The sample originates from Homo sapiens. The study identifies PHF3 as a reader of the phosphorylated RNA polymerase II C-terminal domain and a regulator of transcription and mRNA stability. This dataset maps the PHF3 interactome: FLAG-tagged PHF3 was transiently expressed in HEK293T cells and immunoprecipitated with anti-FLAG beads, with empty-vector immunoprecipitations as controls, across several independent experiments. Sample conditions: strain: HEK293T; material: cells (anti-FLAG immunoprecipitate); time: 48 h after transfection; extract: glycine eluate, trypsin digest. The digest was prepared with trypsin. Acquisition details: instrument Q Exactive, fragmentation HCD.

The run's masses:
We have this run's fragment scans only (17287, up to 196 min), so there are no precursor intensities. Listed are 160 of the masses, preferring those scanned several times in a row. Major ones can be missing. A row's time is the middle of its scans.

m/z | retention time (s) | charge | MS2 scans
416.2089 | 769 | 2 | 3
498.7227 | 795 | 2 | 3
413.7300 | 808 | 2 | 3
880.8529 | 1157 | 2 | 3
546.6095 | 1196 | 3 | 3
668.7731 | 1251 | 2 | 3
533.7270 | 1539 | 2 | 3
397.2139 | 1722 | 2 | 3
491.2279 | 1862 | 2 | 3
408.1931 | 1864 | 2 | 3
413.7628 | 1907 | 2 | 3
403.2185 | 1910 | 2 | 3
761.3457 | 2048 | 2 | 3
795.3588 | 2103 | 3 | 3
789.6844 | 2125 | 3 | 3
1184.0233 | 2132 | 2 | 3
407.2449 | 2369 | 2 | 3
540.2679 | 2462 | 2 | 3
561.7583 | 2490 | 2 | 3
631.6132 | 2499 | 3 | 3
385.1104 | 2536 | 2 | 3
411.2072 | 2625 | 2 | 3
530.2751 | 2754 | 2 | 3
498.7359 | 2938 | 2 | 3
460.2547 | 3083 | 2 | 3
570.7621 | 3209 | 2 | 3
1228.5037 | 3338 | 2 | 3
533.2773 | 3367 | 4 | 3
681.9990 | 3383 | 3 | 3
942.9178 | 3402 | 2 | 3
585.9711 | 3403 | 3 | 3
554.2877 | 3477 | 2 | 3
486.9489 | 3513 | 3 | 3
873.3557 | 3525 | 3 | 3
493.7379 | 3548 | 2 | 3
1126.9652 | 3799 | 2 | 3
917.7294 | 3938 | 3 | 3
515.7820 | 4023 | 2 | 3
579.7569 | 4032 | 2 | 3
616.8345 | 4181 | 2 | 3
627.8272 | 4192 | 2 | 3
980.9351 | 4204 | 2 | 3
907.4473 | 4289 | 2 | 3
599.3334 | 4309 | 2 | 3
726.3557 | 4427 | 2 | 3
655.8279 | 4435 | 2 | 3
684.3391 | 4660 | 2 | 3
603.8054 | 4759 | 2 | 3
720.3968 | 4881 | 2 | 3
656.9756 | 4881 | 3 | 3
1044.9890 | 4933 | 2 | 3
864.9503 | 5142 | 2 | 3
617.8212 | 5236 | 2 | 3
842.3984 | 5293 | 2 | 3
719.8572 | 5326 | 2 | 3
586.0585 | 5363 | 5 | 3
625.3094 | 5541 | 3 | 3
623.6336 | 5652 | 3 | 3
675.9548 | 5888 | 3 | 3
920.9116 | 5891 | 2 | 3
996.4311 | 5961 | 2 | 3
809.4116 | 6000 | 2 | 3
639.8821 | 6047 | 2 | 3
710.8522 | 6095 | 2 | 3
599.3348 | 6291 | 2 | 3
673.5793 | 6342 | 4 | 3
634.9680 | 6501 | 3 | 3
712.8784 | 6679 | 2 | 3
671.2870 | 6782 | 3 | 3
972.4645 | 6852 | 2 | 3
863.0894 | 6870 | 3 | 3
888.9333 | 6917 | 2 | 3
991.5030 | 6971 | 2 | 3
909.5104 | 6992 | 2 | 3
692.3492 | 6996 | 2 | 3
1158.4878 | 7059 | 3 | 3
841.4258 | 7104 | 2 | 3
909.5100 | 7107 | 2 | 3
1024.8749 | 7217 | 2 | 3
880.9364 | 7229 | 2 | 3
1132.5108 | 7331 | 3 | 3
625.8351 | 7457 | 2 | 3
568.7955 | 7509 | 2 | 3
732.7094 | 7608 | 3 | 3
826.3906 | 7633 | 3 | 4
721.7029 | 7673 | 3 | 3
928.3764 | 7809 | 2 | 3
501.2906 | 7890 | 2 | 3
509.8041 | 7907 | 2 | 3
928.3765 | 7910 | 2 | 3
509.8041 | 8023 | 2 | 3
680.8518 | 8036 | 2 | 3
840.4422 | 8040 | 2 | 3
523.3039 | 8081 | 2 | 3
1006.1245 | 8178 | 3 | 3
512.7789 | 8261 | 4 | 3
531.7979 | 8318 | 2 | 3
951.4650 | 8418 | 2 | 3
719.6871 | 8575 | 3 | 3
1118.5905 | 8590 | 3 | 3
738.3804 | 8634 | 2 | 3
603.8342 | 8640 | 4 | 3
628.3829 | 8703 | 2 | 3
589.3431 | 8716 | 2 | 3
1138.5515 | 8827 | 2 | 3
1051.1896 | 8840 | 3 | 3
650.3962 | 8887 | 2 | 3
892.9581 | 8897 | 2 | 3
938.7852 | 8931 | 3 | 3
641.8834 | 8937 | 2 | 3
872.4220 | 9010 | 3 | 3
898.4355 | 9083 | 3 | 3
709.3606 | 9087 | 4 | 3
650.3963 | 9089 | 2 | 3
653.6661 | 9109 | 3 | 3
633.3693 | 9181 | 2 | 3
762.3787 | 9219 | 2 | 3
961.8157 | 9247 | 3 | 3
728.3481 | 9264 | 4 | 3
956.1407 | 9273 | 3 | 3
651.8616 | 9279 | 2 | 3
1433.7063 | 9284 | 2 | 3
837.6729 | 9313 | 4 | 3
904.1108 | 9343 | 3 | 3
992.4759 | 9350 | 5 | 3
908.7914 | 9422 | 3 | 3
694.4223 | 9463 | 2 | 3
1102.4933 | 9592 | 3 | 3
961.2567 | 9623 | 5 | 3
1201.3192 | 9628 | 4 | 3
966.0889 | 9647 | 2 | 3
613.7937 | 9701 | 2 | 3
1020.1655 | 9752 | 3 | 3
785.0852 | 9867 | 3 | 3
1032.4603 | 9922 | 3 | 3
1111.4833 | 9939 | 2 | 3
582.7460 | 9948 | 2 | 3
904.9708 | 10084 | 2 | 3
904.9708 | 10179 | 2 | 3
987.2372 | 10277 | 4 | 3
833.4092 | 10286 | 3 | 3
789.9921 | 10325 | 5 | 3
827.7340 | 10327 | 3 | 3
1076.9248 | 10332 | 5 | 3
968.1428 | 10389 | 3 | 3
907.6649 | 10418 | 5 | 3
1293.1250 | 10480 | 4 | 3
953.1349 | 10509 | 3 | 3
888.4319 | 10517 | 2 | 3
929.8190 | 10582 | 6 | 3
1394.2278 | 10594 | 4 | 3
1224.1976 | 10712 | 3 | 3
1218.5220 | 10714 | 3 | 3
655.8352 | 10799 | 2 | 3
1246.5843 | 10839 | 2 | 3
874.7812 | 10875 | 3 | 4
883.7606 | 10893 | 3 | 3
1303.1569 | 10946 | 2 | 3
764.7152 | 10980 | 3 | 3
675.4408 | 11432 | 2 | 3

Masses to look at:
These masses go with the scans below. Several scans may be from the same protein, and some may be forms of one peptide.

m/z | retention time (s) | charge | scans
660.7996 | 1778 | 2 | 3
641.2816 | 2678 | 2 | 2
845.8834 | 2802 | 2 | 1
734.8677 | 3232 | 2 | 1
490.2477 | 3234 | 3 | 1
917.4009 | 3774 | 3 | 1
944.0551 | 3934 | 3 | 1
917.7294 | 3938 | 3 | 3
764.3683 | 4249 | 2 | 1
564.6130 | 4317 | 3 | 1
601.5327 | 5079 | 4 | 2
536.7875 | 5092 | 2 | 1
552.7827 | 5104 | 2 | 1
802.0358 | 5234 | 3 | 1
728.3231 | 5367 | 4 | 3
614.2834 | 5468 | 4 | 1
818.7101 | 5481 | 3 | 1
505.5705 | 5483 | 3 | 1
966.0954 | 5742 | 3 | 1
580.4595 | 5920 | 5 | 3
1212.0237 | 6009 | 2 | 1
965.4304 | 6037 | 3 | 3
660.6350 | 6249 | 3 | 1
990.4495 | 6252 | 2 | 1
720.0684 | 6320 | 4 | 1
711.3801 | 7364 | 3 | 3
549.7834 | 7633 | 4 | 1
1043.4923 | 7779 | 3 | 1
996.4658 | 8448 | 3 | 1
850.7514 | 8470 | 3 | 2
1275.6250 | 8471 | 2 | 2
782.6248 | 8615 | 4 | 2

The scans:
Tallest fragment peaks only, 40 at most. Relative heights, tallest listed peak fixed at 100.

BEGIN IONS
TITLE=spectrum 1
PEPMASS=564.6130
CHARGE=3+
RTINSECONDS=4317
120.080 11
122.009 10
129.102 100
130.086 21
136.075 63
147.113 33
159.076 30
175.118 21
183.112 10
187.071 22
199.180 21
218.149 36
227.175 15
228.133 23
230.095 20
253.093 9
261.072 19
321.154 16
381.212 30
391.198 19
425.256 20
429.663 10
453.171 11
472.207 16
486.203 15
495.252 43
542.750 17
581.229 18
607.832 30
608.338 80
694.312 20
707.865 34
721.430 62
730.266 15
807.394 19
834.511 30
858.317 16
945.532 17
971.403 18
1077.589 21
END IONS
Peak labels: 147.113 (y1) | 218.149 (y2) | 381.212 (y3) | 495.252 (y4) | 608.338 (y5) | 721.430 (y6) | 834.511 (y7) | 1077.589 (y9) | 607.832 (y10²⁺) | 707.865 (y12²⁺) | 730.266 (b6) | 858.317 (b7) | 429.663 (b7²⁺) | 971.403 (b8) | 486.203 (b8²⁺) | 542.750 (b9²⁺) | 129.102 (y1-H2O) | 130.086 (y1-NH3) | 945.532 (y8-NH3) | 261.072 (b2-NH3) | 122.009 (a1) | 199.180 (int LL-CO) | 227.175 (int LL) | 228.133 (int LN) | 253.093 (int HD) | 391.198 (int LNY) | 453.171 (int AEHD) | 136.075 (immonium Y)
Plausible peptides:
1. C[+45.9877]KAEHDQLLLNYAK, 0.99
From: Lamin-B1 (LMNB1, P20700)

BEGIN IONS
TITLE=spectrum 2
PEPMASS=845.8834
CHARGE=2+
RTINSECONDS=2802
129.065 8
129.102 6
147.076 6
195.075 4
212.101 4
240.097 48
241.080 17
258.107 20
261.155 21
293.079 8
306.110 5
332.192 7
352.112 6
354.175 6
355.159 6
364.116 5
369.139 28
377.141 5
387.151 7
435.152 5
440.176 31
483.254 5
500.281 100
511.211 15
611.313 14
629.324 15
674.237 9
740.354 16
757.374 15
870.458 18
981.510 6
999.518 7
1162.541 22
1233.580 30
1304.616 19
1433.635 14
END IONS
Peak labels: 261.155 (y2) | 332.192 (y3) | 500.281 (y5) | 629.324 (y6) | 757.374 (y7) | 870.458 (y8) | 999.518 (y9) | 1162.541 (y10) | 1233.580 (y11) | 1304.616 (y12) | 1433.635 (y13) | 258.107 (b2) | 387.151 (b3) | 129.102 (y1-H2O) | 483.254 (y5-NH3) | 611.313 (y6-H2O) | 740.354 (y7-NH3) | 981.510 (y9-H2O) | 240.097 (b2-H2O) | 241.080 (b2-NH3) | 369.139 (b3-H2O) | 440.176 (b4-H2O) | 511.211 (b5-H2O) | 674.237 (b6-H2O) | 293.079 (int M[+31.9898]E) | 306.110 (int AAM[+31.9898]) | 354.175 (int PAAN) | 355.159 (int QEP) | 364.116 (int AM[+31.9898]E) | 435.152 (int EAAM[+31.9898])
Plausible peptides:
1. EQEAAM[+31.9898]EIQEPAANK, 0.90
From: PHD finger protein 3 (PHF3, Q92576)

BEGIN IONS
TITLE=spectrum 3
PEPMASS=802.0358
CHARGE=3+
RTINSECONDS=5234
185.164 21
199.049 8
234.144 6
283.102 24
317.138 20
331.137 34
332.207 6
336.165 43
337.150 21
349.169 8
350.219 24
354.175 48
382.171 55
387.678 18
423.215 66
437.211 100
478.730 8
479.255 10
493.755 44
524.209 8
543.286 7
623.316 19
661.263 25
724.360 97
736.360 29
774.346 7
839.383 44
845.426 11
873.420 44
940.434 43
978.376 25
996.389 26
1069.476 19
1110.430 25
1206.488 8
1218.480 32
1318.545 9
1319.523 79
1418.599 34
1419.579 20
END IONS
Peak labels: 623.316 (y5) | 724.360 (y6) | 839.383 (y7) | 940.434 (y8) | 1069.476 (y9) | 1218.480 (y10) | 1319.523 (y11) | 1418.599 (y12) | 350.219 (b3) | 479.255 (b4) | 736.360 (b7) | 873.420 (b8) | 437.211 (b8²⁺) | 493.755 (b9²⁺) | 543.286 (b10²⁺) | 354.175 (y6-NH3²⁺) | 332.207 (b3-H2O) | 774.346 (b14-H2O²⁺) | 185.164 (a2) | 845.426 (a8)
Plausible peptides:
1. VLHEAEGHIVTC[+45.9877]ETN[+0.9840]TGEVYR, 0.99
From: Small nuclear ribonucleoprotein Sm D3 (SNRPD3, P62318)

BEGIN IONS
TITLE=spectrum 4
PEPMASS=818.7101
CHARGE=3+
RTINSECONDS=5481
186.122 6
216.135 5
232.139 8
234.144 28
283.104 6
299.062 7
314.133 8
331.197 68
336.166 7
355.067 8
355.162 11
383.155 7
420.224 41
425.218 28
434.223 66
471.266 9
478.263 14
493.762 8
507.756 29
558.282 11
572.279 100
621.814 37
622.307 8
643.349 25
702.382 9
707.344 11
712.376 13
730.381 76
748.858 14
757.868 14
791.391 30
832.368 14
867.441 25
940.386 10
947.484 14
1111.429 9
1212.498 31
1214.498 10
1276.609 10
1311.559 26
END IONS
Peak labels: 234.144 (y2) | 331.197 (y3) | 478.263 (y4) | 791.391 (y7) | 940.386 (y8) | 1212.498 (y11) | 1311.559 (y12) | 471.266 (b5) | 643.349 (b7) | 730.381 (b8) | 867.441 (b9) | 434.223 (b9²⁺) | 507.756 (b10²⁺) | 572.279 (b11²⁺) | 621.814 (b12²⁺) | 707.344 (b14²⁺) | 757.868 (b15²⁺) | 832.368 (b16²⁺) | 216.135 (y2-H2O) | 712.376 (b8-H2O) | 425.218 (b9-H2O²⁺) | 748.858 (b15-H2O²⁺) | 702.382 (a8) | 314.133 (int PSE)
Plausible peptides:
1. RGSAVATSHFEVGNTC[+45.9877]PSEFPSK, 0.99
From: PHD finger protein 3 (PHF3, Q92576)

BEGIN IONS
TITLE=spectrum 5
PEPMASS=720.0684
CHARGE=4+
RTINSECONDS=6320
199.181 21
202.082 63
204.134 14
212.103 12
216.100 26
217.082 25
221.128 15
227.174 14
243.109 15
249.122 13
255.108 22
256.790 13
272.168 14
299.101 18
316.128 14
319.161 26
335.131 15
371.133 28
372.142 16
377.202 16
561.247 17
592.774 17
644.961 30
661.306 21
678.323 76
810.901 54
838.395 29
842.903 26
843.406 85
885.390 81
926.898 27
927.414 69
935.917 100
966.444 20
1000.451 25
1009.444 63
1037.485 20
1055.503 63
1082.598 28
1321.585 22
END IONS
Peak labels: 377.202 (y3) | 885.390 (y7) | 1055.503 (y9) | 592.774 (y10²⁺) | 1321.585 (y11) | 661.306 (y11²⁺) | 810.901 (y14²⁺) | 935.917 (y16²⁺) | 1009.444 (y17²⁺) | 202.082 (b2) | 249.122 (y4-NH3²⁺) | 1037.485 (y9-H2O) | 926.898 (y16-H2O²⁺) | 927.414 (y16-NH3²⁺) | 1000.451 (y17-H2O²⁺) | 371.133 (b3-NH3) | 243.109 (int AGN) | 316.128 (int WE) | 372.142 (int HN[-17.0265]H)
Plausible peptides:
1. SNWEAGNTFTC[+45.9877]SVLHEGLHN[-17.0265]HHTEK, 0.35

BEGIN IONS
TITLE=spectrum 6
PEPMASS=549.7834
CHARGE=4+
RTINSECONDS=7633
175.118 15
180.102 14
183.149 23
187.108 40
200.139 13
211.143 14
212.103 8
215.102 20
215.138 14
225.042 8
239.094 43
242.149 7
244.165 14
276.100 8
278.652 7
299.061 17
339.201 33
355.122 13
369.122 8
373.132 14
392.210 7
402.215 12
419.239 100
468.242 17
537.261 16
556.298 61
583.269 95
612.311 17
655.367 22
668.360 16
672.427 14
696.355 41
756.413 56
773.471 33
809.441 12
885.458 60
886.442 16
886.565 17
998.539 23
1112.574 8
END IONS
Peak labels: 175.118 (y1) | 419.239 (y3) | 556.298 (y4) | 278.652 (y4²⁺) | 655.367 (y5) | 756.413 (y6) | 885.458 (y7) | 998.539 (y8) | 1112.574 (y9) | 211.143 (b2) | 339.201 (b3) | 468.242 (b4) | 583.269 (b5) | 696.355 (b6) | 809.441 (b7) | 402.215 (y3-NH3) | 612.311 (y10-NH3²⁺) | 183.149 (a2) | 668.360 (a6) | 242.149 (int LQ) | 276.100 (int M[+15.9949]Q) | 355.122 (int QED-H2O) | 373.132 (int QED)
Plausible peptides:
1. PLQEDILM[+15.9949]QNIETVHPFR, 0.99
From: PHD finger protein 3 (PHF3, Q92576)

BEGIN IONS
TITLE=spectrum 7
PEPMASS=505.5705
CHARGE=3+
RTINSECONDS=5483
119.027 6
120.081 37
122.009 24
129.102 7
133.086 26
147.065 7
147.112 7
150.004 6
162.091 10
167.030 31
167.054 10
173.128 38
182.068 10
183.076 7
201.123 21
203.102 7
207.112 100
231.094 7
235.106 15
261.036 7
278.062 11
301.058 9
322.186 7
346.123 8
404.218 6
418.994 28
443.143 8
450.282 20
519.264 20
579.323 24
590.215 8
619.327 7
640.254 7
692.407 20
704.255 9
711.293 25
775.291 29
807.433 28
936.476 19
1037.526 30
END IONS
Peak labels: 147.112 (y1) | 450.282 (y3) | 579.323 (y4) | 692.407 (y5) | 807.433 (y6) | 404.218 (y6²⁺) | 936.476 (y7) | 1037.526 (y8) | 519.264 (y8²⁺) | 619.327 (y10²⁺) | 278.062 (b2) | 129.102 (y1-H2O) | 261.036 (b2-NH3) | 122.009 (a1) | 346.123 (int TED) | 120.081 (immonium F)
Plausible peptides:
1. C[+45.9877]QSLTEDLEFRK, 0.99
From: Lamin-B1 (LMNB1, P20700)

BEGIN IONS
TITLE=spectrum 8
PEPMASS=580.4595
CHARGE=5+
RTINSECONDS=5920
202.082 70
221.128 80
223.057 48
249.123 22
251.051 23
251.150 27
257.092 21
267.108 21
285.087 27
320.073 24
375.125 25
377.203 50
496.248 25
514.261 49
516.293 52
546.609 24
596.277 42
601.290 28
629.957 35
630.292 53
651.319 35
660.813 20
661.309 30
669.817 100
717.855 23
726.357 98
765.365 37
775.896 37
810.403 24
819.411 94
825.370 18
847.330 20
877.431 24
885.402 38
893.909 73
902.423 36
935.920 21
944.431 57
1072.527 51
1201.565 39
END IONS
Peak labels: 377.203 (y3) | 514.261 (y4) | 651.319 (y5) | 765.365 (y6) | 902.423 (y7) | 1072.527 (y9) | 1201.565 (y10) | 601.290 (y10²⁺) | 669.817 (y11²⁺) | 726.357 (y12²⁺) | 775.896 (y13²⁺) | 819.411 (y14²⁺) | 546.609 (y14³⁺) | 893.909 (y15²⁺) | 596.277 (y15³⁺) | 944.431 (y16²⁺) | 629.957 (y16³⁺) | 202.082 (b2) | 496.248 (y4-H2O) | 249.123 (y4-NH3²⁺) | 885.402 (y7-NH3) | 660.813 (y11-H2O²⁺) | 661.309 (y11-NH3²⁺) | 810.403 (y14-H2O²⁺) | 935.920 (y16-NH3²⁺) | 223.057 (int TC[+45.9877]-CO) | 251.051 (int TC[+45.9877]) | 251.150 (int LH) | 267.108 (int HE) | 630.292 (y16³⁺ 13C)
Plausible peptides:
1. SNW[+3.9949]EAGNTFTC[+45.9877]SVLHEGLHNHHTEK, 0.85

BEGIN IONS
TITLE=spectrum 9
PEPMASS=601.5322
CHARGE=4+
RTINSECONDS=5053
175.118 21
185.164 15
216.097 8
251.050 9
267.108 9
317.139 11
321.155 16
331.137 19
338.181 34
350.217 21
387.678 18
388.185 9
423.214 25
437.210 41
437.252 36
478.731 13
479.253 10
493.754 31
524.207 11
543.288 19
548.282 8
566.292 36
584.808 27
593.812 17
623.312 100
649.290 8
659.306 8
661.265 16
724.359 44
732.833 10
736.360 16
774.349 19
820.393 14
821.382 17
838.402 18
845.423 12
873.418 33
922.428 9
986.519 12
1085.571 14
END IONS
Relative to scan 3, this peptide measures about 0.99 Da lighter. The peaks in common include that scan's b3, b7, b8, b8²⁺, b9²⁺, b10²⁺, y5 and y6. Shifted by that mass: that scan's y7 to 838.402.
Peak labels: 175.118 (y1) | 338.181 (y2) | 437.252 (y3) | 566.292 (y4) | 623.312 (y5) | 724.359 (y6) | 838.402 (y7) | 350.217 (b3) | 736.360 (b7) | 873.418 (b8) | 437.210 (b8²⁺) | 493.754 (b9²⁺) | 1085.571 (b10) | 543.288 (b10²⁺) | 593.812 (b11²⁺) | 732.833 (b13²⁺) | 321.155 (y2-NH3) | 548.282 (y4-H2O) | 820.393 (y7-H2O) | 821.382 (y7-NH3) | 922.428 (y8-NH3) | 584.808 (b11-H2O²⁺) | 659.306 (b12-H2O²⁺) | 774.349 (b14-H2O²⁺) | 185.164 (a2) | 845.423 (a8) | 216.097 (int TN) | 251.050 (int TC[+45.9877]) | 267.108 (int HE)
Plausible peptides:
1. VLHEAEGHIVTC[+45.9877]ETNTGEVYR, 0.99
From: Small nuclear ribonucleoprotein Sm D3 (SNRPD3, P62318)

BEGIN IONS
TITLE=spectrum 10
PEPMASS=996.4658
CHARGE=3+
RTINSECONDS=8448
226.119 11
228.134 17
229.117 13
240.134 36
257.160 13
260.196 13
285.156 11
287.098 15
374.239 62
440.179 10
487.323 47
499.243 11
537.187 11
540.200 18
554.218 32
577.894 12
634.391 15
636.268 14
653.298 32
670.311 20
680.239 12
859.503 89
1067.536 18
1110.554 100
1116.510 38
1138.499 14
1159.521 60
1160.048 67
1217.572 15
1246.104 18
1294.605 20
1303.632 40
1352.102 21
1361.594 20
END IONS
Peak labels: 260.196 (y2) | 374.239 (y3) | 487.323 (y4) | 634.391 (y5) | 859.503 (y7) | 1294.605 (y23²⁺) | 1352.102 (y24²⁺) | 285.156 (b3) | 670.311 (b7) | 1110.554 (y20-H3PO4²⁺) | 440.179 (b5-NH3) | 554.218 (b6-NH3) | 257.160 (a3) | 226.119 (int PQ) | 228.134 (int NI) | 229.117 (int ID) | 287.098 (int DGN)
Plausible peptides:
1. GNIDGNVSC[+45.9877]SENLVANTARS[+79.9663]PQFINLK, 0.75
2. GNIDGNVSC[+45.9877]SENLVANT[+79.9663]ARSPQFINLK, 0.05
The doubt is over which residue is modified.
From: PHD finger protein 3 (PHF3, Q92576), if the peptide is right

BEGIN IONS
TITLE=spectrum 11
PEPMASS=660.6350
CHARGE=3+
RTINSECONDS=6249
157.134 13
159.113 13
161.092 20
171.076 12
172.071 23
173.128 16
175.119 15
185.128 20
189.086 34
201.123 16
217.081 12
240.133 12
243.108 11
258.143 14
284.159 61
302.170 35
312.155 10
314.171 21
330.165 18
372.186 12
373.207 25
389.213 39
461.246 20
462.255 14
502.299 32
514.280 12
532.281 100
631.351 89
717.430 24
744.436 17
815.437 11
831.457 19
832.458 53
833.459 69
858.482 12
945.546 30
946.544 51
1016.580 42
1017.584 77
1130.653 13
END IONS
Peak labels: 175.119 (y1) | 461.246 (y4) | 532.281 (y5) | 631.351 (y6) | 744.436 (y7) | 858.482 (y8) | 172.071 (b2)
Plausible peptides:
1. GNIDGNVSC[+45.9877]SENLVANTAR, 0.90
From: PHD finger protein 3 (PHF3, Q92576)

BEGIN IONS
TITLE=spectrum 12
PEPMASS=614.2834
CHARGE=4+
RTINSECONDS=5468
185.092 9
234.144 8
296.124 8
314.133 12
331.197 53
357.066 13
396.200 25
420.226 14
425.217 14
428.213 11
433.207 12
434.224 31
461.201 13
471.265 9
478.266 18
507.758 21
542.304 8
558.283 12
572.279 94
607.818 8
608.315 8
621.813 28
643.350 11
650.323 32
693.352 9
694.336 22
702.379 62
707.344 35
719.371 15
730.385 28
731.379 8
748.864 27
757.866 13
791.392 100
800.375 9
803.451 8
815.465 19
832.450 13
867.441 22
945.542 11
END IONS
Same neutral mass as scan 4, at another charge and at about the same time. The peaks in common include scan 4's b11²⁺, b12²⁺, b14²⁺, b15²⁺, y2, y3, y4 and y7.
Peak labels: 234.144 (y2) | 331.197 (y3) | 478.266 (y4) | 694.336 (y6) | 791.392 (y7) | 396.200 (y7²⁺) | 471.265 (b5) | 542.304 (b6) | 643.350 (b7) | 730.385 (b8) | 867.441 (b9) | 434.224 (b9²⁺) | 507.758 (b10²⁺) | 572.279 (b11²⁺) | 621.813 (b12²⁺) | 650.323 (b13²⁺) | 707.344 (b14²⁺) | 757.866 (b15²⁺) | 425.217 (b9-H2O²⁺) | 748.864 (b15-H2O²⁺) | 185.092 (int PS) | 296.124 (int PSE-H2O) | 314.133 (int PSE) | 433.207 (int FEVG) | 461.201 (int PSEF)
Plausible peptides:
1. RGSAVATSHFEVGNTC[+45.9877]PSEFPSK, 0.99
From: PHD finger protein 3 (PHF3, Q92576)

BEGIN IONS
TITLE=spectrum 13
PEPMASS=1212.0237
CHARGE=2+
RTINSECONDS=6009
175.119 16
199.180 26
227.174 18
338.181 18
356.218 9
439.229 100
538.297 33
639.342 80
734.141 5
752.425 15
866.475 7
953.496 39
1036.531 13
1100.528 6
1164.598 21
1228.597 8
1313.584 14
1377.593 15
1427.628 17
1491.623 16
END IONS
Peak labels: 175.119 (y1) | 338.181 (y2) | 439.229 (y3) | 538.297 (y4) | 639.342 (y5) | 752.425 (y6) | 866.475 (y7) | 953.496 (y8) | 1100.528 (y9) | 1228.597 (y10) | 1377.593 (y11) | 1491.623 (y12) | 227.174 (b2) | 356.218 (b3) | 1164.598 (y10-CH4SO) | 1427.628 (y12-CH4SO) | 199.180 (a2)
Plausible peptides:
1. LIEAEDNM[+15.9949]NC[+45.9877]QM[+15.9949]SNITVTYR, 0.99
From: Small nuclear ribonucleoprotein Sm D3 (SNRPD3, P62318)

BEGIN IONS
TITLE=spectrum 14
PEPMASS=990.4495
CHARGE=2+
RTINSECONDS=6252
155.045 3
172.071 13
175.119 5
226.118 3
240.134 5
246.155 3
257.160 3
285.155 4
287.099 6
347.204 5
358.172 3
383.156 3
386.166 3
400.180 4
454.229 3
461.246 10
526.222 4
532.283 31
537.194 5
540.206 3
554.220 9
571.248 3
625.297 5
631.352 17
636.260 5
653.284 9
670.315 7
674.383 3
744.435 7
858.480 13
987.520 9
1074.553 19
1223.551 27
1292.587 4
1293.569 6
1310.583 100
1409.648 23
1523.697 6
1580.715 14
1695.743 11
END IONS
The same neutral mass as scan 11, at another charge and at about the same time. The peaks in common include scan 11's b2, y1, y4, y5, y6, y7 and y8.
Peak labels: 175.119 (y1) | 246.155 (y2) | 347.204 (y3) | 461.246 (y4) | 532.283 (y5) | 631.352 (y6) | 744.435 (y7) | 858.480 (y8) | 987.520 (y9) | 1074.553 (y10) | 1223.551 (y11) | 1310.583 (y12) | 1409.648 (y13) | 1523.697 (y14) | 1580.715 (y15) | 1695.743 (y16) | 172.071 (b2) | 285.155 (b3) | 400.180 (b4) | 571.248 (b6) | 670.315 (b7) | 155.045 (b2-NH3) | 383.156 (b4-NH3) | 554.220 (b6-NH3) | 653.284 (b7-NH3) | 257.160 (a3) | 287.099 (int DGN) | 358.172 (int GNVS) | 386.166 (int DGNV)
Plausible peptides:
1. GNIDGNVSC[+45.9877]SENLVANTAR, 0.99
From: PHD finger protein 3 (PHF3, Q92576)

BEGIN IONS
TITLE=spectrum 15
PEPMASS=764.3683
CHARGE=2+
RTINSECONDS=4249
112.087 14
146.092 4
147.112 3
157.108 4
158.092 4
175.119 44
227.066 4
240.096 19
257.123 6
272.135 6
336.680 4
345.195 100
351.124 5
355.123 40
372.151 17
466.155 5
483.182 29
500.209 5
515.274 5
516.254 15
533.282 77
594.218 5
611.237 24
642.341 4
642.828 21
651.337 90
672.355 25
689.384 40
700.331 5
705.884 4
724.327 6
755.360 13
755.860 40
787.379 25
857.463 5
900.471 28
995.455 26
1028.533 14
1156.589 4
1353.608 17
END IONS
Peak labels: 175.119 (y1) | 533.282 (y4) | 689.384 (y5) | 651.337 (y10²⁺) | 227.066 (b2) | 355.123 (b3) | 483.182 (b4) | 611.237 (b5) | 724.327 (b6) | 995.455 (b8) | 1353.608 (b11) | 157.108 (y1-H2O) | 158.092 (y1-NH3) | 272.135 (y2-NH3) | 515.274 (y4-H2O) | 516.254 (y4-NH3) | 672.355 (y5-NH3) | 787.379 (y6-NH3) | 900.471 (y7-NH3) | 1028.533 (y8-NH3) | 1156.589 (y9-NH3) | 642.341 (y10-H2O²⁺) | 642.828 (y10-NH3²⁺) | 700.331 (y11-NH3²⁺) | 466.155 (b4-NH3) | 594.218 (b5-NH3) | 755.360 (prec-H2O²⁺) | 755.860 (prec-NH3²⁺) | 257.123 (int QQ) | 372.151 (int DQQ) | 500.209 (int DQQQ) | 112.087 (immonium R-NH3)
Plausible peptides:
1. [-17.0265]-QDQQQLDRPFNR, 0.99
From: PHD finger protein 3 (PHF3, Q92576)

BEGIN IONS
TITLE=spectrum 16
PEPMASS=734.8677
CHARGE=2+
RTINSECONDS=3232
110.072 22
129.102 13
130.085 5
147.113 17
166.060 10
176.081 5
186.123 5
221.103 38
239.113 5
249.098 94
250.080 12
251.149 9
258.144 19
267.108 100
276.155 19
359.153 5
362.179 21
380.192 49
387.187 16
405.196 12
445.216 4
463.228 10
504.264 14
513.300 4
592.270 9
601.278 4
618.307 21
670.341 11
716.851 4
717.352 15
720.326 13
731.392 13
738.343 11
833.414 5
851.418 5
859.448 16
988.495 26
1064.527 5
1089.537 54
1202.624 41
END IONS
Peak labels: 147.113 (y1) | 276.155 (y2) | 405.196 (y3) | 504.264 (y4) | 618.307 (y5) | 731.392 (y6) | 859.448 (y7) | 988.495 (y8) | 1089.537 (y9) | 1202.624 (y10) | 670.341 (y11²⁺) | 267.108 (b2) | 380.192 (b3) | 738.343 (b6) | 851.418 (b7) | 1064.527 (b9) | 129.102 (y1-H2O) | 130.085 (y1-NH3) | 258.144 (y2-H2O) | 387.187 (y3-H2O) | 601.278 (y5-NH3) | 249.098 (b2-H2O) | 362.179 (b3-H2O) | 463.228 (b4-H2O) | 592.270 (b5-H2O) | 720.326 (b6-H2O) | 833.414 (b7-H2O) | 239.113 (a2) | 251.149 (int HL) | 359.153 (int TEQ) | 110.072 (immonium H)
Plausible peptides:
1. EHLTEQINVEEK, 0.99
From: PHD finger protein 3 (PHF3, Q92576)

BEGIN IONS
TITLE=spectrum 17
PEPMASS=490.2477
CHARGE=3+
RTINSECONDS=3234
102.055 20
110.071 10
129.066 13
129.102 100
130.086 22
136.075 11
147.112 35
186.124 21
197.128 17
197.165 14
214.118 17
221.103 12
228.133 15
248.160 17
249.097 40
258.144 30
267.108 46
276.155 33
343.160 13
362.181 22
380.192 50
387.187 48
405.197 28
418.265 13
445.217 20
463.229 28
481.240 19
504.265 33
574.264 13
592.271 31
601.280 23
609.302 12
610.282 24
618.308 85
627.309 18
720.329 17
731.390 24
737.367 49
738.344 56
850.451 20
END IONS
The same neutral mass as scan 16, at another charge and at about the same time. Shared peaks include scan 16's b3, b6, y1, y2, y3, y4, y5 and y6.
Peak labels: 147.112 (y1) | 276.155 (y2) | 405.197 (y3) | 504.265 (y4) | 618.308 (y5) | 731.390 (y6) | 267.108 (b2) | 380.192 (b3) | 481.240 (b4) | 610.282 (b5) | 738.344 (b6) | 129.102 (y1-H2O) | 130.086 (y1-NH3) | 258.144 (y2-H2O) | 387.187 (y3-H2O) | 601.280 (y5-NH3) | 249.097 (b2-H2O) | 362.181 (b3-H2O) | 463.229 (b4-H2O) | 592.271 (b5-H2O) | 720.329 (b6-H2O) | 102.055 (a1) | 186.124 (int NV-CO) | 214.118 (int NV) | 228.133 (int IN) | 343.160 (int NVE) | 110.071 (immonium H)
Plausible peptides:
1. EHLTEQINVEEK, 0.99
From: PHD finger protein 3 (PHF3, Q92576)

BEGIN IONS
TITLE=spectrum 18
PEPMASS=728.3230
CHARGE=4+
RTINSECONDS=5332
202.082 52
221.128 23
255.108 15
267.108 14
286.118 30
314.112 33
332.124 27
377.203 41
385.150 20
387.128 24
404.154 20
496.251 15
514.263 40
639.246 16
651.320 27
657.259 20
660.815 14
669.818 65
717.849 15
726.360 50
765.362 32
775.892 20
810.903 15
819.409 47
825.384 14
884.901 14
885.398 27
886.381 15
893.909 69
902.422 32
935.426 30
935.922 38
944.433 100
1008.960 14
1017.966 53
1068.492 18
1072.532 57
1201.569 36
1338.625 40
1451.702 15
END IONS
Relative to scan 8, this peptide measures about 12.00 Da heavier. Shared peaks include that scan's y9, y10, y11²⁺, y12²⁺, y13²⁺, y14²⁺, y15²⁺ and y16²⁺.
Peak labels: 377.203 (y3) | 514.263 (y4) | 651.320 (y5) | 765.362 (y6) | 902.422 (y7) | 1072.532 (y9) | 1201.569 (y10) | 1338.625 (y11) | 669.818 (y11²⁺) | 1451.702 (y12) | 726.360 (y12²⁺) | 775.892 (y13²⁺) | 819.409 (y14²⁺) | 893.909 (y15²⁺) | 944.433 (y16²⁺) | 1017.966 (y17²⁺) | 1068.492 (y18²⁺) | 202.082 (b2) | 404.154 (b3) | 496.251 (y4-H2O) | 885.398 (y7-NH3) | 660.815 (y11-H2O²⁺) | 717.849 (y12-NH3²⁺) | 810.903 (y14-NH3²⁺) | 884.901 (y15-H2O²⁺) | 935.426 (y16-H2O²⁺) | 935.922 (y16-NH3²⁺) | 1008.960 (y17-H2O²⁺) | 387.128 (b3-NH3) | 267.108 (int HE) | 314.112 (int W[+15.9949]E-H2O) | 332.124 (int W[+15.9949]E)
Plausible peptides:
1. SNW[+15.9949]EAGNTFTC[+45.9877]SVLHEGLHNHHTEK, 0.90

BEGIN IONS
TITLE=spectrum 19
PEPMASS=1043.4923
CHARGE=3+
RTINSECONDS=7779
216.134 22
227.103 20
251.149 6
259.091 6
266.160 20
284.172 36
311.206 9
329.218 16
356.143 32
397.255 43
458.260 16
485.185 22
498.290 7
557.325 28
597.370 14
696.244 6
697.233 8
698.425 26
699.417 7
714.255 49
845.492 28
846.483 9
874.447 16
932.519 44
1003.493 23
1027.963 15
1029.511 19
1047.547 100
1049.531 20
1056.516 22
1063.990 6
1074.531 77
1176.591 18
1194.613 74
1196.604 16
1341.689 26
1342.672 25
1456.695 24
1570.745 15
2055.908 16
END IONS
Peak labels: 284.172 (y2) | 397.255 (y3) | 597.370 (y5) | 698.425 (y6) | 845.492 (y7) | 932.519 (y8) | 1047.547 (y9) | 1194.613 (y10) | 1341.689 (y11) | 1570.745 (y13) | 1027.963 (y17²⁺) | 216.134 (b2) | 329.218 (b3) | 458.260 (b4) | 557.325 (b5) | 874.447 (b8) | 1003.493 (b9) | 1074.531 (b10) | 266.160 (y2-H2O) | 311.206 (b3-H2O) | 1056.516 (b10-H2O) | 227.103 (int PE) | 251.149 (int LH) | 259.091 (int EE) | 356.143 (int PEE) | 485.185 (int PEEE) | 714.255 (int PEEEND)
Plausible peptides:
1. SKIEVSTEEAPEEENDFFN[+0.9840]SFTTVLHK, 0.99
From: PHD finger protein 3 (PHF3, Q92576)

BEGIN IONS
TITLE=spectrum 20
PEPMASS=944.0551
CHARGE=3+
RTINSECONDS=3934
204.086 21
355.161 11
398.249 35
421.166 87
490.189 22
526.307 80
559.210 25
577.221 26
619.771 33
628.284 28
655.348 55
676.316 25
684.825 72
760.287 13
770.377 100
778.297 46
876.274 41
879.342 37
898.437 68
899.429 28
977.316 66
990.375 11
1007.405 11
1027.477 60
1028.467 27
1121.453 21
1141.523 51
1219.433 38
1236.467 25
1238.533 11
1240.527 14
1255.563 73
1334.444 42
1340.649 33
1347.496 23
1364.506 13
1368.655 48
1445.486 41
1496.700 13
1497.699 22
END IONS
Peak labels: 421.166 (y3) | 876.274 (y7) | 977.316 (y8) | 1219.433 (y10) | 1334.444 (y11) | 398.249 (b3) | 526.307 (b4) | 655.348 (b5) | 770.377 (b6) | 898.437 (b7) | 1027.477 (b8) | 1141.523 (b9) | 1255.563 (b10) | 628.284 (b10²⁺) | 1368.655 (b11) | 684.825 (b11²⁺) | 1496.700 (b12) | 490.189 (y4-H3PO4) | 577.221 (y5-H3PO4) | 778.297 (y7-H3PO4) | 879.342 (y8-H3PO4) | 1007.405 (y9-H3PO4) | 1121.453 (y10-H3PO4) | 1236.467 (y11-H3PO4) | 1445.486 (y12-NH3) | 1238.533 (b10-NH3) | 619.771 (b10-NH3²⁺) | 676.316 (b11-NH3²⁺) | 1340.649 (a11) | 1497.699 (b12 13C)
Plausible peptides:
1. RQLQEDQENNLQDNQTSNSS[+79.9663]PC[+45.9877]R, 0.95
From: PHD finger protein 3 (PHF3, Q92576)

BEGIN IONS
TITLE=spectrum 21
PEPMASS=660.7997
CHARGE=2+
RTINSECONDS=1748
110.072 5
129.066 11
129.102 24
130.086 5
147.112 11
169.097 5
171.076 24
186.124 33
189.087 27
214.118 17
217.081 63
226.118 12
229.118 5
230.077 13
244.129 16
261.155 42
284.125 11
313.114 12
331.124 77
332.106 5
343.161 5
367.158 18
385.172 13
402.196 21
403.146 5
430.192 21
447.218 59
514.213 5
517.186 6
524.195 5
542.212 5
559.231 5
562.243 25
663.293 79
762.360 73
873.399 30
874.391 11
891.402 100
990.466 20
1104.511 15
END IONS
Peak labels: 147.112 (y1) | 261.155 (y2) | 447.218 (y4) | 562.243 (y5) | 663.293 (y6) | 762.360 (y7) | 891.402 (y8) | 990.466 (y9) | 1104.511 (y10) | 217.081 (b2) | 331.124 (b3) | 430.192 (b4) | 559.231 (b5) | 129.102 (y1-H2O) | 130.086 (y1-NH3) | 244.129 (y2-NH3) | 873.399 (y8-H2O) | 313.114 (b3-H2O) | 542.212 (b5-NH3) | 189.087 (a2) | 402.196 (a4) | 186.124 (int NV-CO) | 214.118 (int NV) | 229.118 (int VE) | 230.077 (int DN) | 343.161 (int NVE) | 403.146 (int TDGE)
Plausible peptides:
1. TDNVEVTDGENK, 0.99
From: PHD finger protein 3 (PHF3, Q92576)

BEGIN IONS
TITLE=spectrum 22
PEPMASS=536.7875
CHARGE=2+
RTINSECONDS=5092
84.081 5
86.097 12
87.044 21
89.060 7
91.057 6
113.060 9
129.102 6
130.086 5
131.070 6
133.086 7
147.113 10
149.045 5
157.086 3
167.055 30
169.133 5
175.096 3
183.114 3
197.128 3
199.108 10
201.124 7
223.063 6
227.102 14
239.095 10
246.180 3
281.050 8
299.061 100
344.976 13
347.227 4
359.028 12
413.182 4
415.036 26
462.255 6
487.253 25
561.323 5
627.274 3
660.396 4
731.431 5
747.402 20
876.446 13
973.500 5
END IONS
Peak labels: 147.113 (y1) | 246.180 (y2) | 347.227 (y3) | 462.255 (y4) | 561.323 (y5) | 747.402 (y6) | 876.446 (y7) | 973.500 (y8) | 487.253 (y8²⁺) | 197.128 (b2) | 129.102 (y1-H2O) | 130.086 (y1-NH3) | 169.133 (a2) | 413.182 (int PEW) | 627.274 (int PEWVD) | 84.081 (immonium K-NH3)
Plausible peptides:
1. VPEWVDTVK, 0.99
From: Small ribosomal subunit protein eS19 (RPS19, P39019)

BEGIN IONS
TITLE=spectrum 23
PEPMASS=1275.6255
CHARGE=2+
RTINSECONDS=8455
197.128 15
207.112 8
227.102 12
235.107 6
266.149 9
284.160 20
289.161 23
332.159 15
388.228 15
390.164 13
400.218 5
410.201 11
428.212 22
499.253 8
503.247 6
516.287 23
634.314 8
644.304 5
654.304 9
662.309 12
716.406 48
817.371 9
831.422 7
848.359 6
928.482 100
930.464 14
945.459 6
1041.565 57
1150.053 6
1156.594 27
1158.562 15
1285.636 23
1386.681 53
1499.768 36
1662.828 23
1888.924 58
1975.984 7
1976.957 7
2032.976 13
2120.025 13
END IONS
Peak labels: 289.161 (y3) | 388.228 (y4) | 516.287 (y5) | 716.406 (y7) | 831.422 (y8) | 928.482 (y9) | 1041.565 (y10) | 1156.594 (y11) | 1285.636 (y12) | 1386.681 (y13) | 1499.768 (y14) | 1662.828 (y15) | 1888.924 (y17) | 2032.976 (y19) | 2120.025 (y20) | 1158.562 (y22²⁺) | 235.107 (b2) | 332.159 (b3) | 662.309 (b7) | 634.314 (y12-H2O²⁺) | 1150.053 (y22-NH3²⁺) | 644.304 (b7-H2O) | 207.112 (a2) | 197.128 (int PV) | 227.102 (int PE) | 266.149 (int PVS-H2O) | 284.160 (int PVS) | 390.164 (int PEY) | 428.212 (int PVSGS) | 503.247 (int PEYL)
Plausible peptides:
1. AYPVSGSPEYLTEDLPDSIQVGGR, 0.99
From: PHD finger protein 3 (PHF3, Q92576)

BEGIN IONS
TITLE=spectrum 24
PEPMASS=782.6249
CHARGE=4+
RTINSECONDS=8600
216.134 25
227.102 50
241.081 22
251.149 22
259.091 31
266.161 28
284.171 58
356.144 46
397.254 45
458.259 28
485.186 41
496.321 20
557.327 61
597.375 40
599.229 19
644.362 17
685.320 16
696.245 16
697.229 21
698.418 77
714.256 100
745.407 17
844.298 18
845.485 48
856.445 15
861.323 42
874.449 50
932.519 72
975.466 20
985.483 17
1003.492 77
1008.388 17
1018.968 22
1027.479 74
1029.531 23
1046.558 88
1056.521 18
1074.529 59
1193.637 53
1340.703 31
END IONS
Against scan 19, the neutral mass is about 0.98 Da lighter. The peaks in common include that scan's b9, b10, y2, y3, y5, y6, y7 and y8. Moved by the same mass, divided by the ion's charge: that scan's y9 to 1046.558, y10 to 1193.637, y11 to 1340.703, y17²⁺ to 1027.479.
Peak labels: 284.171 (y2) | 397.254 (y3) | 496.321 (y4) | 597.375 (y5) | 698.418 (y6) | 845.485 (y7) | 932.519 (y8) | 1046.558 (y9) | 1193.637 (y10) | 1340.703 (y11) | 1027.479 (y17²⁺) | 685.320 (y17³⁺) | 216.134 (b2) | 458.259 (b4) | 557.327 (b5) | 644.362 (b6) | 745.407 (b7) | 874.449 (b8) | 1003.492 (b9) | 1074.529 (b10) | 266.161 (y2-H2O) | 1029.531 (y9-NH3) | 1018.968 (y17-NH3²⁺) | 856.445 (b8-H2O) | 985.483 (b9-H2O) | 1056.521 (b10-H2O) | 227.102 (int PE) | 241.081 (int EE-H2O) | 251.149 (int LH) | 259.091 (int EE) | 356.144 (int PEE) | 485.186 (int PEEE) | 599.229 (int PEEEN) | 714.256 (int PEEEND)
Plausible peptides:
1. SKIEVSTEEAPEEENDFFNSFTTVLHK, 0.99
From: PHD finger protein 3 (PHF3, Q92576)

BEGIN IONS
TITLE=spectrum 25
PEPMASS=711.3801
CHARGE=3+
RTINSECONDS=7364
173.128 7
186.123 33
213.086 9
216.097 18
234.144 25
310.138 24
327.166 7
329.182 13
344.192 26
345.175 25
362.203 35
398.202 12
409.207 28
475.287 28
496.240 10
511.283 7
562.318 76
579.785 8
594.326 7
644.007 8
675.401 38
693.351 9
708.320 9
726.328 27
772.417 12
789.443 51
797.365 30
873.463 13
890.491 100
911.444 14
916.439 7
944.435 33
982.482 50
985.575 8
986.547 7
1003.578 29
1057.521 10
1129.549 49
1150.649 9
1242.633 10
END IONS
Peak labels: 234.144 (y2) | 362.203 (y3) | 475.287 (y4) | 562.318 (y5) | 675.401 (y6) | 789.443 (y7) | 890.491 (y8) | 1003.578 (y9) | 1150.649 (y10) | 186.123 (b2) | 594.326 (b6) | 911.444 (b9) | 982.482 (b10) | 1129.549 (b11) | 1242.633 (b12) | 344.192 (y3-H2O) | 345.175 (y3-NH3) | 772.417 (y7-NH3) | 873.463 (y8-NH3) | 986.547 (y9-NH3) | 213.086 (int PD) | 216.097 (int TN) | 310.138 (int PPD) | 329.182 (int LTN) | 409.207 (int PPDV) | 496.240 (int PPDVS)
Plausible peptides:
1. GKPPDVSTEAFLTNLSIQSK, 0.98
From: PHD finger protein 3 (PHF3, Q92576)

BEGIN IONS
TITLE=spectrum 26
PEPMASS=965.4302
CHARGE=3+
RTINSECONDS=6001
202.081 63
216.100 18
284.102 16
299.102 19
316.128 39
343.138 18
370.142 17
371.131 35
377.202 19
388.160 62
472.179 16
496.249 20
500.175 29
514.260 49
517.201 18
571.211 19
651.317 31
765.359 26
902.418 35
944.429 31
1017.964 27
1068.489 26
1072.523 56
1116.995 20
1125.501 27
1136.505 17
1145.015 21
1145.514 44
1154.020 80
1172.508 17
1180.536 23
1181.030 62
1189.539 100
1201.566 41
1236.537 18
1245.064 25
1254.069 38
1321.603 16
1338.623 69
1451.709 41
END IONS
Relative to scan 8, the neutral mass is about 3.99 Da lighter. The peaks in common include scan 8's y3, y4, y5, y6, y7, y9, y10 and y16²⁺.
Peak labels: 377.202 (y3) | 514.260 (y4) | 651.317 (y5) | 765.359 (y6) | 902.418 (y7) | 1072.523 (y9) | 1201.566 (y10) | 1338.623 (y11) | 1451.709 (y12) | 944.429 (y16²⁺) | 1017.964 (y17²⁺) | 1068.489 (y18²⁺) | 1125.501 (y19²⁺) | 1154.020 (y20²⁺) | 1189.539 (y21²⁺) | 1254.069 (y22²⁺) | 202.081 (b2) | 388.160 (b3) | 517.201 (b4) | 496.249 (y4-H2O) | 1321.603 (y11-NH3) | 1116.995 (y19-NH3²⁺) | 1145.015 (y20-H2O²⁺) | 1145.514 (y20-NH3²⁺) | 1180.536 (y21-H2O²⁺) | 1181.030 (y21-NH3²⁺) | 1245.064 (y22-H2O²⁺) | 371.131 (b3-NH3) | 500.175 (b4-NH3) | 571.211 (b5-NH3) | 316.128 (int WE)
Plausible peptides:
1. SNWEAGNTFTC[+45.9877]SVLHEGLHNHHTEK, 0.99

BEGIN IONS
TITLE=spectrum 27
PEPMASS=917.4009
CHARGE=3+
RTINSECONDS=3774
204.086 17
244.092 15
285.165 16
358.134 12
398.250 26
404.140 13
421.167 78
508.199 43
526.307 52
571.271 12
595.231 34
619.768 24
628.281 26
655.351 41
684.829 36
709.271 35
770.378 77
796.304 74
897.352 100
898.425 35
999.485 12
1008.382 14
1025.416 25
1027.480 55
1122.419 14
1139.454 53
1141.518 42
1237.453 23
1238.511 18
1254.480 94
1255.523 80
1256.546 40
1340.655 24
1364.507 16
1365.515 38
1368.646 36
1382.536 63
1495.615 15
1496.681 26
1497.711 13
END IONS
Relative to scan 20, this peptide measures about 79.96 Da lighter. The peaks in common include that scan's b5, b6, b8, b9, b10²⁺, b11, b11²⁺ and y3. Shifted by that mass: scan 20's y7 to 796.304, y8 to 897.352, y10 to 1139.454, y11 to 1254.480.
Peak labels: 421.167 (y3) | 508.199 (y4) | 595.231 (y5) | 709.271 (y6) | 796.304 (y7) | 897.352 (y8) | 1025.416 (y9) | 1139.454 (y10) | 1254.480 (y11) | 1382.536 (y12) | 1495.615 (y13) | 285.165 (b2) | 398.250 (b3) | 526.307 (b4) | 655.351 (b5) | 770.378 (b6) | 1027.480 (b8) | 1141.518 (b9) | 628.281 (b10²⁺) | 1368.646 (b11) | 684.829 (b11²⁺) | 404.140 (y3-NH3) | 1008.382 (y9-NH3) | 1122.419 (y10-NH3) | 1237.453 (y11-NH3) | 1365.515 (y12-NH3) | 619.768 (b10-NH3²⁺) | 999.485 (a8) | 1340.655 (a11) | 244.092 (int DQ) | 358.134 (int ENN)
Plausible peptides:
1. RQLQEDQENNLQDNQTSNSSPC[+45.9877]R, 0.99
From: PHD finger protein 3 (PHF3, Q92576)

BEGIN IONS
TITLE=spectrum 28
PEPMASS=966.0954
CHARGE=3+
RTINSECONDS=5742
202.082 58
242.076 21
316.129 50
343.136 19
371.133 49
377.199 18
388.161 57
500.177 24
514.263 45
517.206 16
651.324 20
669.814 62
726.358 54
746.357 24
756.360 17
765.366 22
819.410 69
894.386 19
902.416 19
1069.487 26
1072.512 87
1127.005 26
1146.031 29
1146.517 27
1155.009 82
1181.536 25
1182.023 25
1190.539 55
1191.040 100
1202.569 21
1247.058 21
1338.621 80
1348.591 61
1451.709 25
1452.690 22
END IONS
Compared with scan 26, the neutral mass is about 2.00 Da heavier. The peaks in common include scan 26's y3, y4, y5, y6, y7, y9, y11 and y12. Moved by the same mass, divided by the ion's charge: that scan's y18²⁺ to 1069.487, y20²⁺ to 1155.009, y21²⁺ to 1190.539.
Peak labels: 377.199 (y3) | 514.263 (y4) | 651.324 (y5) | 765.366 (y6) | 902.416 (y7) | 1072.512 (y9) | 1338.621 (y11) | 669.814 (y11²⁺) | 1451.709 (y12) | 726.358 (y12²⁺) | 819.410 (y14²⁺) | 1069.487 (y18²⁺) | 1155.009 (y20²⁺) | 1190.539 (y21²⁺) | 202.082 (b2) | 388.161 (b3) | 517.206 (b4) | 1146.031 (y20-H2O²⁺) | 1146.517 (y20-NH3²⁺) | 1181.536 (y21-H2O²⁺) | 1182.023 (y21-NH3²⁺) | 371.133 (b3-NH3) | 500.177 (b4-NH3) | 316.129 (int WE) | 1191.040 (y21²⁺ 13C)
Plausible peptides:
1. SNWEAGNTFTC[+47.9847]SVLHEGLHNHHTEK, 0.85

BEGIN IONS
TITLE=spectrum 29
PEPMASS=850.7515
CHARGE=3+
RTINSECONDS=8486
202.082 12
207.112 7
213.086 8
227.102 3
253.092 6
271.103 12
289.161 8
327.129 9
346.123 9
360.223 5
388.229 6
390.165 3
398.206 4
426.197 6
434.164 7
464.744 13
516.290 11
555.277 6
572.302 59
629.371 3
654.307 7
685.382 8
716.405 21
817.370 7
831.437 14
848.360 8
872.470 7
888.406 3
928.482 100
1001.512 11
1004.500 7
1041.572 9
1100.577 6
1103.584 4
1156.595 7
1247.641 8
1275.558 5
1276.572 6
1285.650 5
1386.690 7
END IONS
Same neutral mass as scan 23, in a different charge state. Shared peaks include that scan's y5, y7, y8, y9, y10, y11, y12 and y13.
Peak labels: 289.161 (y3) | 388.229 (y4) | 516.290 (y5) | 629.371 (y6) | 716.405 (y7) | 831.437 (y8) | 928.482 (y9) | 464.744 (y9²⁺) | 1041.572 (y10) | 1156.595 (y11) | 1285.650 (y12) | 1386.690 (y13) | 888.406 (b9) | 207.112 (a2) | 213.086 (int PD) | 227.102 (int PE) | 346.123 (int TED) | 390.165 (int PEY)
Plausible peptides:
1. AYPVSGSPEYLTEDLPDSIQVGGR, 0.99
From: PHD finger protein 3 (PHF3, Q92576)

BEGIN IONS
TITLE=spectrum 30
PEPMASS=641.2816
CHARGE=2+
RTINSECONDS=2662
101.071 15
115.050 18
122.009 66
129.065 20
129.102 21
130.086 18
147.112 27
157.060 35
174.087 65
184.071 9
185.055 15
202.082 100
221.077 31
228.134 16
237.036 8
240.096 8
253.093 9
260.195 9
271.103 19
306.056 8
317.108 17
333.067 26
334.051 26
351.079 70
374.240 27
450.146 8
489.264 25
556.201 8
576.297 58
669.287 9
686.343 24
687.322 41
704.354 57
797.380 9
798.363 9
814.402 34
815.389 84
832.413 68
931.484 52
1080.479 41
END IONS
Peak labels: 147.112 (y1) | 260.195 (y2) | 374.240 (y3) | 489.264 (y4) | 576.297 (y5) | 704.354 (y6) | 832.413 (y7) | 931.484 (y8) | 1080.479 (y9) | 202.082 (b2) | 351.079 (b3) | 450.146 (b4) | 129.102 (y1-H2O) | 130.086 (y1-NH3) | 686.343 (y6-H2O) | 687.322 (y6-NH3) | 814.402 (y7-H2O) | 815.389 (y7-NH3) | 184.071 (b2-H2O) | 185.055 (b2-NH3) | 333.067 (b3-H2O) | 334.051 (b3-NH3) | 174.087 (a2) | 228.134 (int VQ) | 237.036 (int SC[+45.9877]) | 317.108 (int SDN) | 101.071 (immonium Q)
Plausible peptides:
1. NSC[+45.9877]VQQSDNLK, 0.99
From: PHD finger protein 3 (PHF3, Q92576)

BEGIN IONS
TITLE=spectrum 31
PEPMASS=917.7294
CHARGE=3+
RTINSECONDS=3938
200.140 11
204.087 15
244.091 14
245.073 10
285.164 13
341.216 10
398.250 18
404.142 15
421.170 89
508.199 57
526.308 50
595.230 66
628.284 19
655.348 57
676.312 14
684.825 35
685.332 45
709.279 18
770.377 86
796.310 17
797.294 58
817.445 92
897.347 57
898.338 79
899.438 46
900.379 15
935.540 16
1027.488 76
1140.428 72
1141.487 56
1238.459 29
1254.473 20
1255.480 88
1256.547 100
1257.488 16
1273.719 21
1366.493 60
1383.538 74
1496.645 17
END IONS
Against scan 27, this peptide measures about 0.99 Da heavier. Shared peaks include scan 27's b10²⁺, b11²⁺, y3, y4, y5, y6, y7 and y8. Shifted by that mass: that scan's y10 to 1140.428, y11 to 1255.480, y12 to 1383.538.
Peak labels: 421.170 (y3) | 508.199 (y4) | 595.230 (y5) | 709.279 (y6) | 796.310 (y7) | 897.347 (y8) | 1140.428 (y10) | 1255.480 (y11) | 1383.538 (y12) | 285.164 (b2) | 398.250 (b3) | 526.308 (b4) | 655.348 (b5) | 770.377 (b6) | 1027.488 (b8) | 628.284 (b10²⁺) | 684.825 (b11²⁺) | 404.142 (y3-NH3) | 1238.459 (y11-NH3) | 1366.493 (y12-NH3) | 676.312 (b11-NH3²⁺) | 244.091 (int DQ) | 685.332 (b11²⁺ 13C)
Plausible peptides:
1. RQLQEDQENNLQDN[+0.9840]QTSNSSPC[+45.9877]R, 0.50
2. RQLQEDQENNLQDNQTSN[+0.9840]SSPC[+45.9877]R, 0.30
3. RQLQEDQENNLQDNQ[+0.9840]TSNSSPC[+45.9877]R, 0.10
The doubt is over which residue is modified.
From: PHD finger protein 3 (PHF3, Q92576)

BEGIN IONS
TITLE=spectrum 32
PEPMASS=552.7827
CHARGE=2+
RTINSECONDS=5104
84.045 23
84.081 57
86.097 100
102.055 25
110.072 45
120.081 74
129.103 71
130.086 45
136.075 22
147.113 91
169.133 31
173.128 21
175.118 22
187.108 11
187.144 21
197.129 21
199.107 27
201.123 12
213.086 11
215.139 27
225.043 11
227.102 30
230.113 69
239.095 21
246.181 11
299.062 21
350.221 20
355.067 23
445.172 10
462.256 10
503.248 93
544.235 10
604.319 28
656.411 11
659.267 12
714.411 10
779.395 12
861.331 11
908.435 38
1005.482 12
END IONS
Compared with scan 22, this peptide measures about 31.99 Da heavier. Shared peaks include scan 22's b2, y1, y2 and y4. Shifted by that mass, divided by the ion's charge: scan 22's y6 to 779.395, y7 to 908.435, y8 to 1005.482, y8²⁺ to 503.248.
Peak labels: 147.113 (y1) | 246.181 (y2) | 462.256 (y4) | 779.395 (y6) | 908.435 (y7) | 1005.482 (y8) | 503.248 (y8²⁺) | 197.129 (b2) | 544.235 (b4) | 129.103 (y1-H2O) | 130.086 (y1-NH3) | 169.133 (a2) | 445.172 (int PEW[+31.9898]) | 659.267 (int PEW[+31.9898]VD) | 84.045 (immonium E-H2O) | 84.081 (immonium K-NH3) | 102.055 (immonium E)
Plausible peptides:
1. VPEW[+31.9898]VDTVK, 0.90
From: Small ribosomal subunit protein eS19 (RPS19, P39019)

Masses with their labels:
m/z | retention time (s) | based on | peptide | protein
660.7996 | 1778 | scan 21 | TDNVEVTDGENK | PHF3
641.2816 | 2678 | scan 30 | NSC[+45.9877]VQQSDNLK | PHF3
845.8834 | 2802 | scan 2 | EQEAAM[+31.9898]EIQEPAANK | PHF3
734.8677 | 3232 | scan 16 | EHLTEQINVEEK | PHF3
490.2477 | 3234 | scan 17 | EHLTEQINVEEK | PHF3
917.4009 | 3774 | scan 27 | RQLQEDQENNLQDNQTSNSSPC[+45.9877]R | PHF3
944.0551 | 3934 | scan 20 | RQLQEDQENNLQDNQTSNSS[+79.9663]PC[+45.9877]R | PHF3
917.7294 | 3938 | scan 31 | RQLQEDQENNLQDN[+0.9840]QTSNSSPC[+45.9877]R (site uncertain) | PHF3
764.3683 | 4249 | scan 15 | [-17.0265]-QDQQQLDRPFNR | PHF3
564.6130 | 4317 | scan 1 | C[+45.9877]KAEHDQLLLNYAK | LMNB1
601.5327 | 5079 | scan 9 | VLHEAEGHIVTC[+45.9877]ETNTGEVYR | SNRPD3
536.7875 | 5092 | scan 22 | VPEWVDTVK | RPS19
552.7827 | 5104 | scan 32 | VPEW[+31.9898]VDTVK | RPS19
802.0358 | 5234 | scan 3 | VLHEAEGHIVTC[+45.9877]ETN[+0.9840]TGEVYR | SNRPD3
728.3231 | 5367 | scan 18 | SNW[+15.9949]EAGNTFTC[+45.9877]SVLHEGLHNHHTEK | -
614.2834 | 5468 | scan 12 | RGSAVATSHFEVGNTC[+45.9877]PSEFPSK | PHF3
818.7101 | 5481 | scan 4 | RGSAVATSHFEVGNTC[+45.9877]PSEFPSK | PHF3
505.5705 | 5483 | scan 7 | C[+45.9877]QSLTEDLEFRK | LMNB1
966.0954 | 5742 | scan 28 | SNWEAGNTFTC[+47.9847]SVLHEGLHNHHTEK | -
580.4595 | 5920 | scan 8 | SNW[+3.9949]EAGNTFTC[+45.9877]SVLHEGLHNHHTEK | -
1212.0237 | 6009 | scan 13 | LIEAEDNM[+15.9949]NC[+45.9877]QM[+15.9949]SNITVTYR | SNRPD3
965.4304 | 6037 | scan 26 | SNWEAGNTFTC[+45.9877]SVLHEGLHNHHTEK | -
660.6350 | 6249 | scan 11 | GNIDGNVSC[+45.9877]SENLVANTAR | PHF3
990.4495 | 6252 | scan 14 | GNIDGNVSC[+45.9877]SENLVANTAR | PHF3
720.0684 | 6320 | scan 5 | SNWEAGNTFTC[+45.9877]SVLHEGLHN[-17.0265]HHTEK (only a guess) | -
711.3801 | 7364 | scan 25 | GKPPDVSTEAFLTNLSIQSK | PHF3
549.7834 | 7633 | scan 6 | PLQEDILM[+15.9949]QNIETVHPFR | PHF3
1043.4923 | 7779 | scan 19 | SKIEVSTEEAPEEENDFFN[+0.9840]SFTTVLHK | PHF3
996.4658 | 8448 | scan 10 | GNIDGNVSC[+45.9877]SENLVANTARS[+79.9663]PQFINLK (uncertain) | PHF3, if the peptide is right
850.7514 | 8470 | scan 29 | AYPVSGSPEYLTEDLPDSIQVGGR | PHF3
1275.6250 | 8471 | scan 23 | AYPVSGSPEYLTEDLPDSIQVGGR | PHF3
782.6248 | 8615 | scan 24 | SKIEVSTEEAPEEENDFFNSFTTVLHK | PHF3

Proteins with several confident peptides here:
- Scans 1 and 7: 2 peptides of Lamin-B1 (LMNB1, P20700). These scans cover residues 110-123 and 198-209 of its 586 residues.
- Scans 2, 4, 6, 11, 12, 14, 15, 16, 17, 19, 20, 21, 23, 24, 25, 27, 29, 30 and 31: 12 peptides of PHD finger protein 3 (PHF3, Q92576). These scans cover residues 1069-1083, 1225-1248, 1382-1408, 1510-1521, 1562-1581, 1595-1617, 1623-1641, 1689-1700, 1707-1717, 1738-1778 and 1904-1915 of its 2039 residues. Scan 10 may belong here too.
- Scans 3, 9 and 13: 2 peptides of Small nuclear ribonucleoprotein Sm D3 (SNRPD3, P62318). These scans cover residues 9-29 and 32-51 of its 126 residues.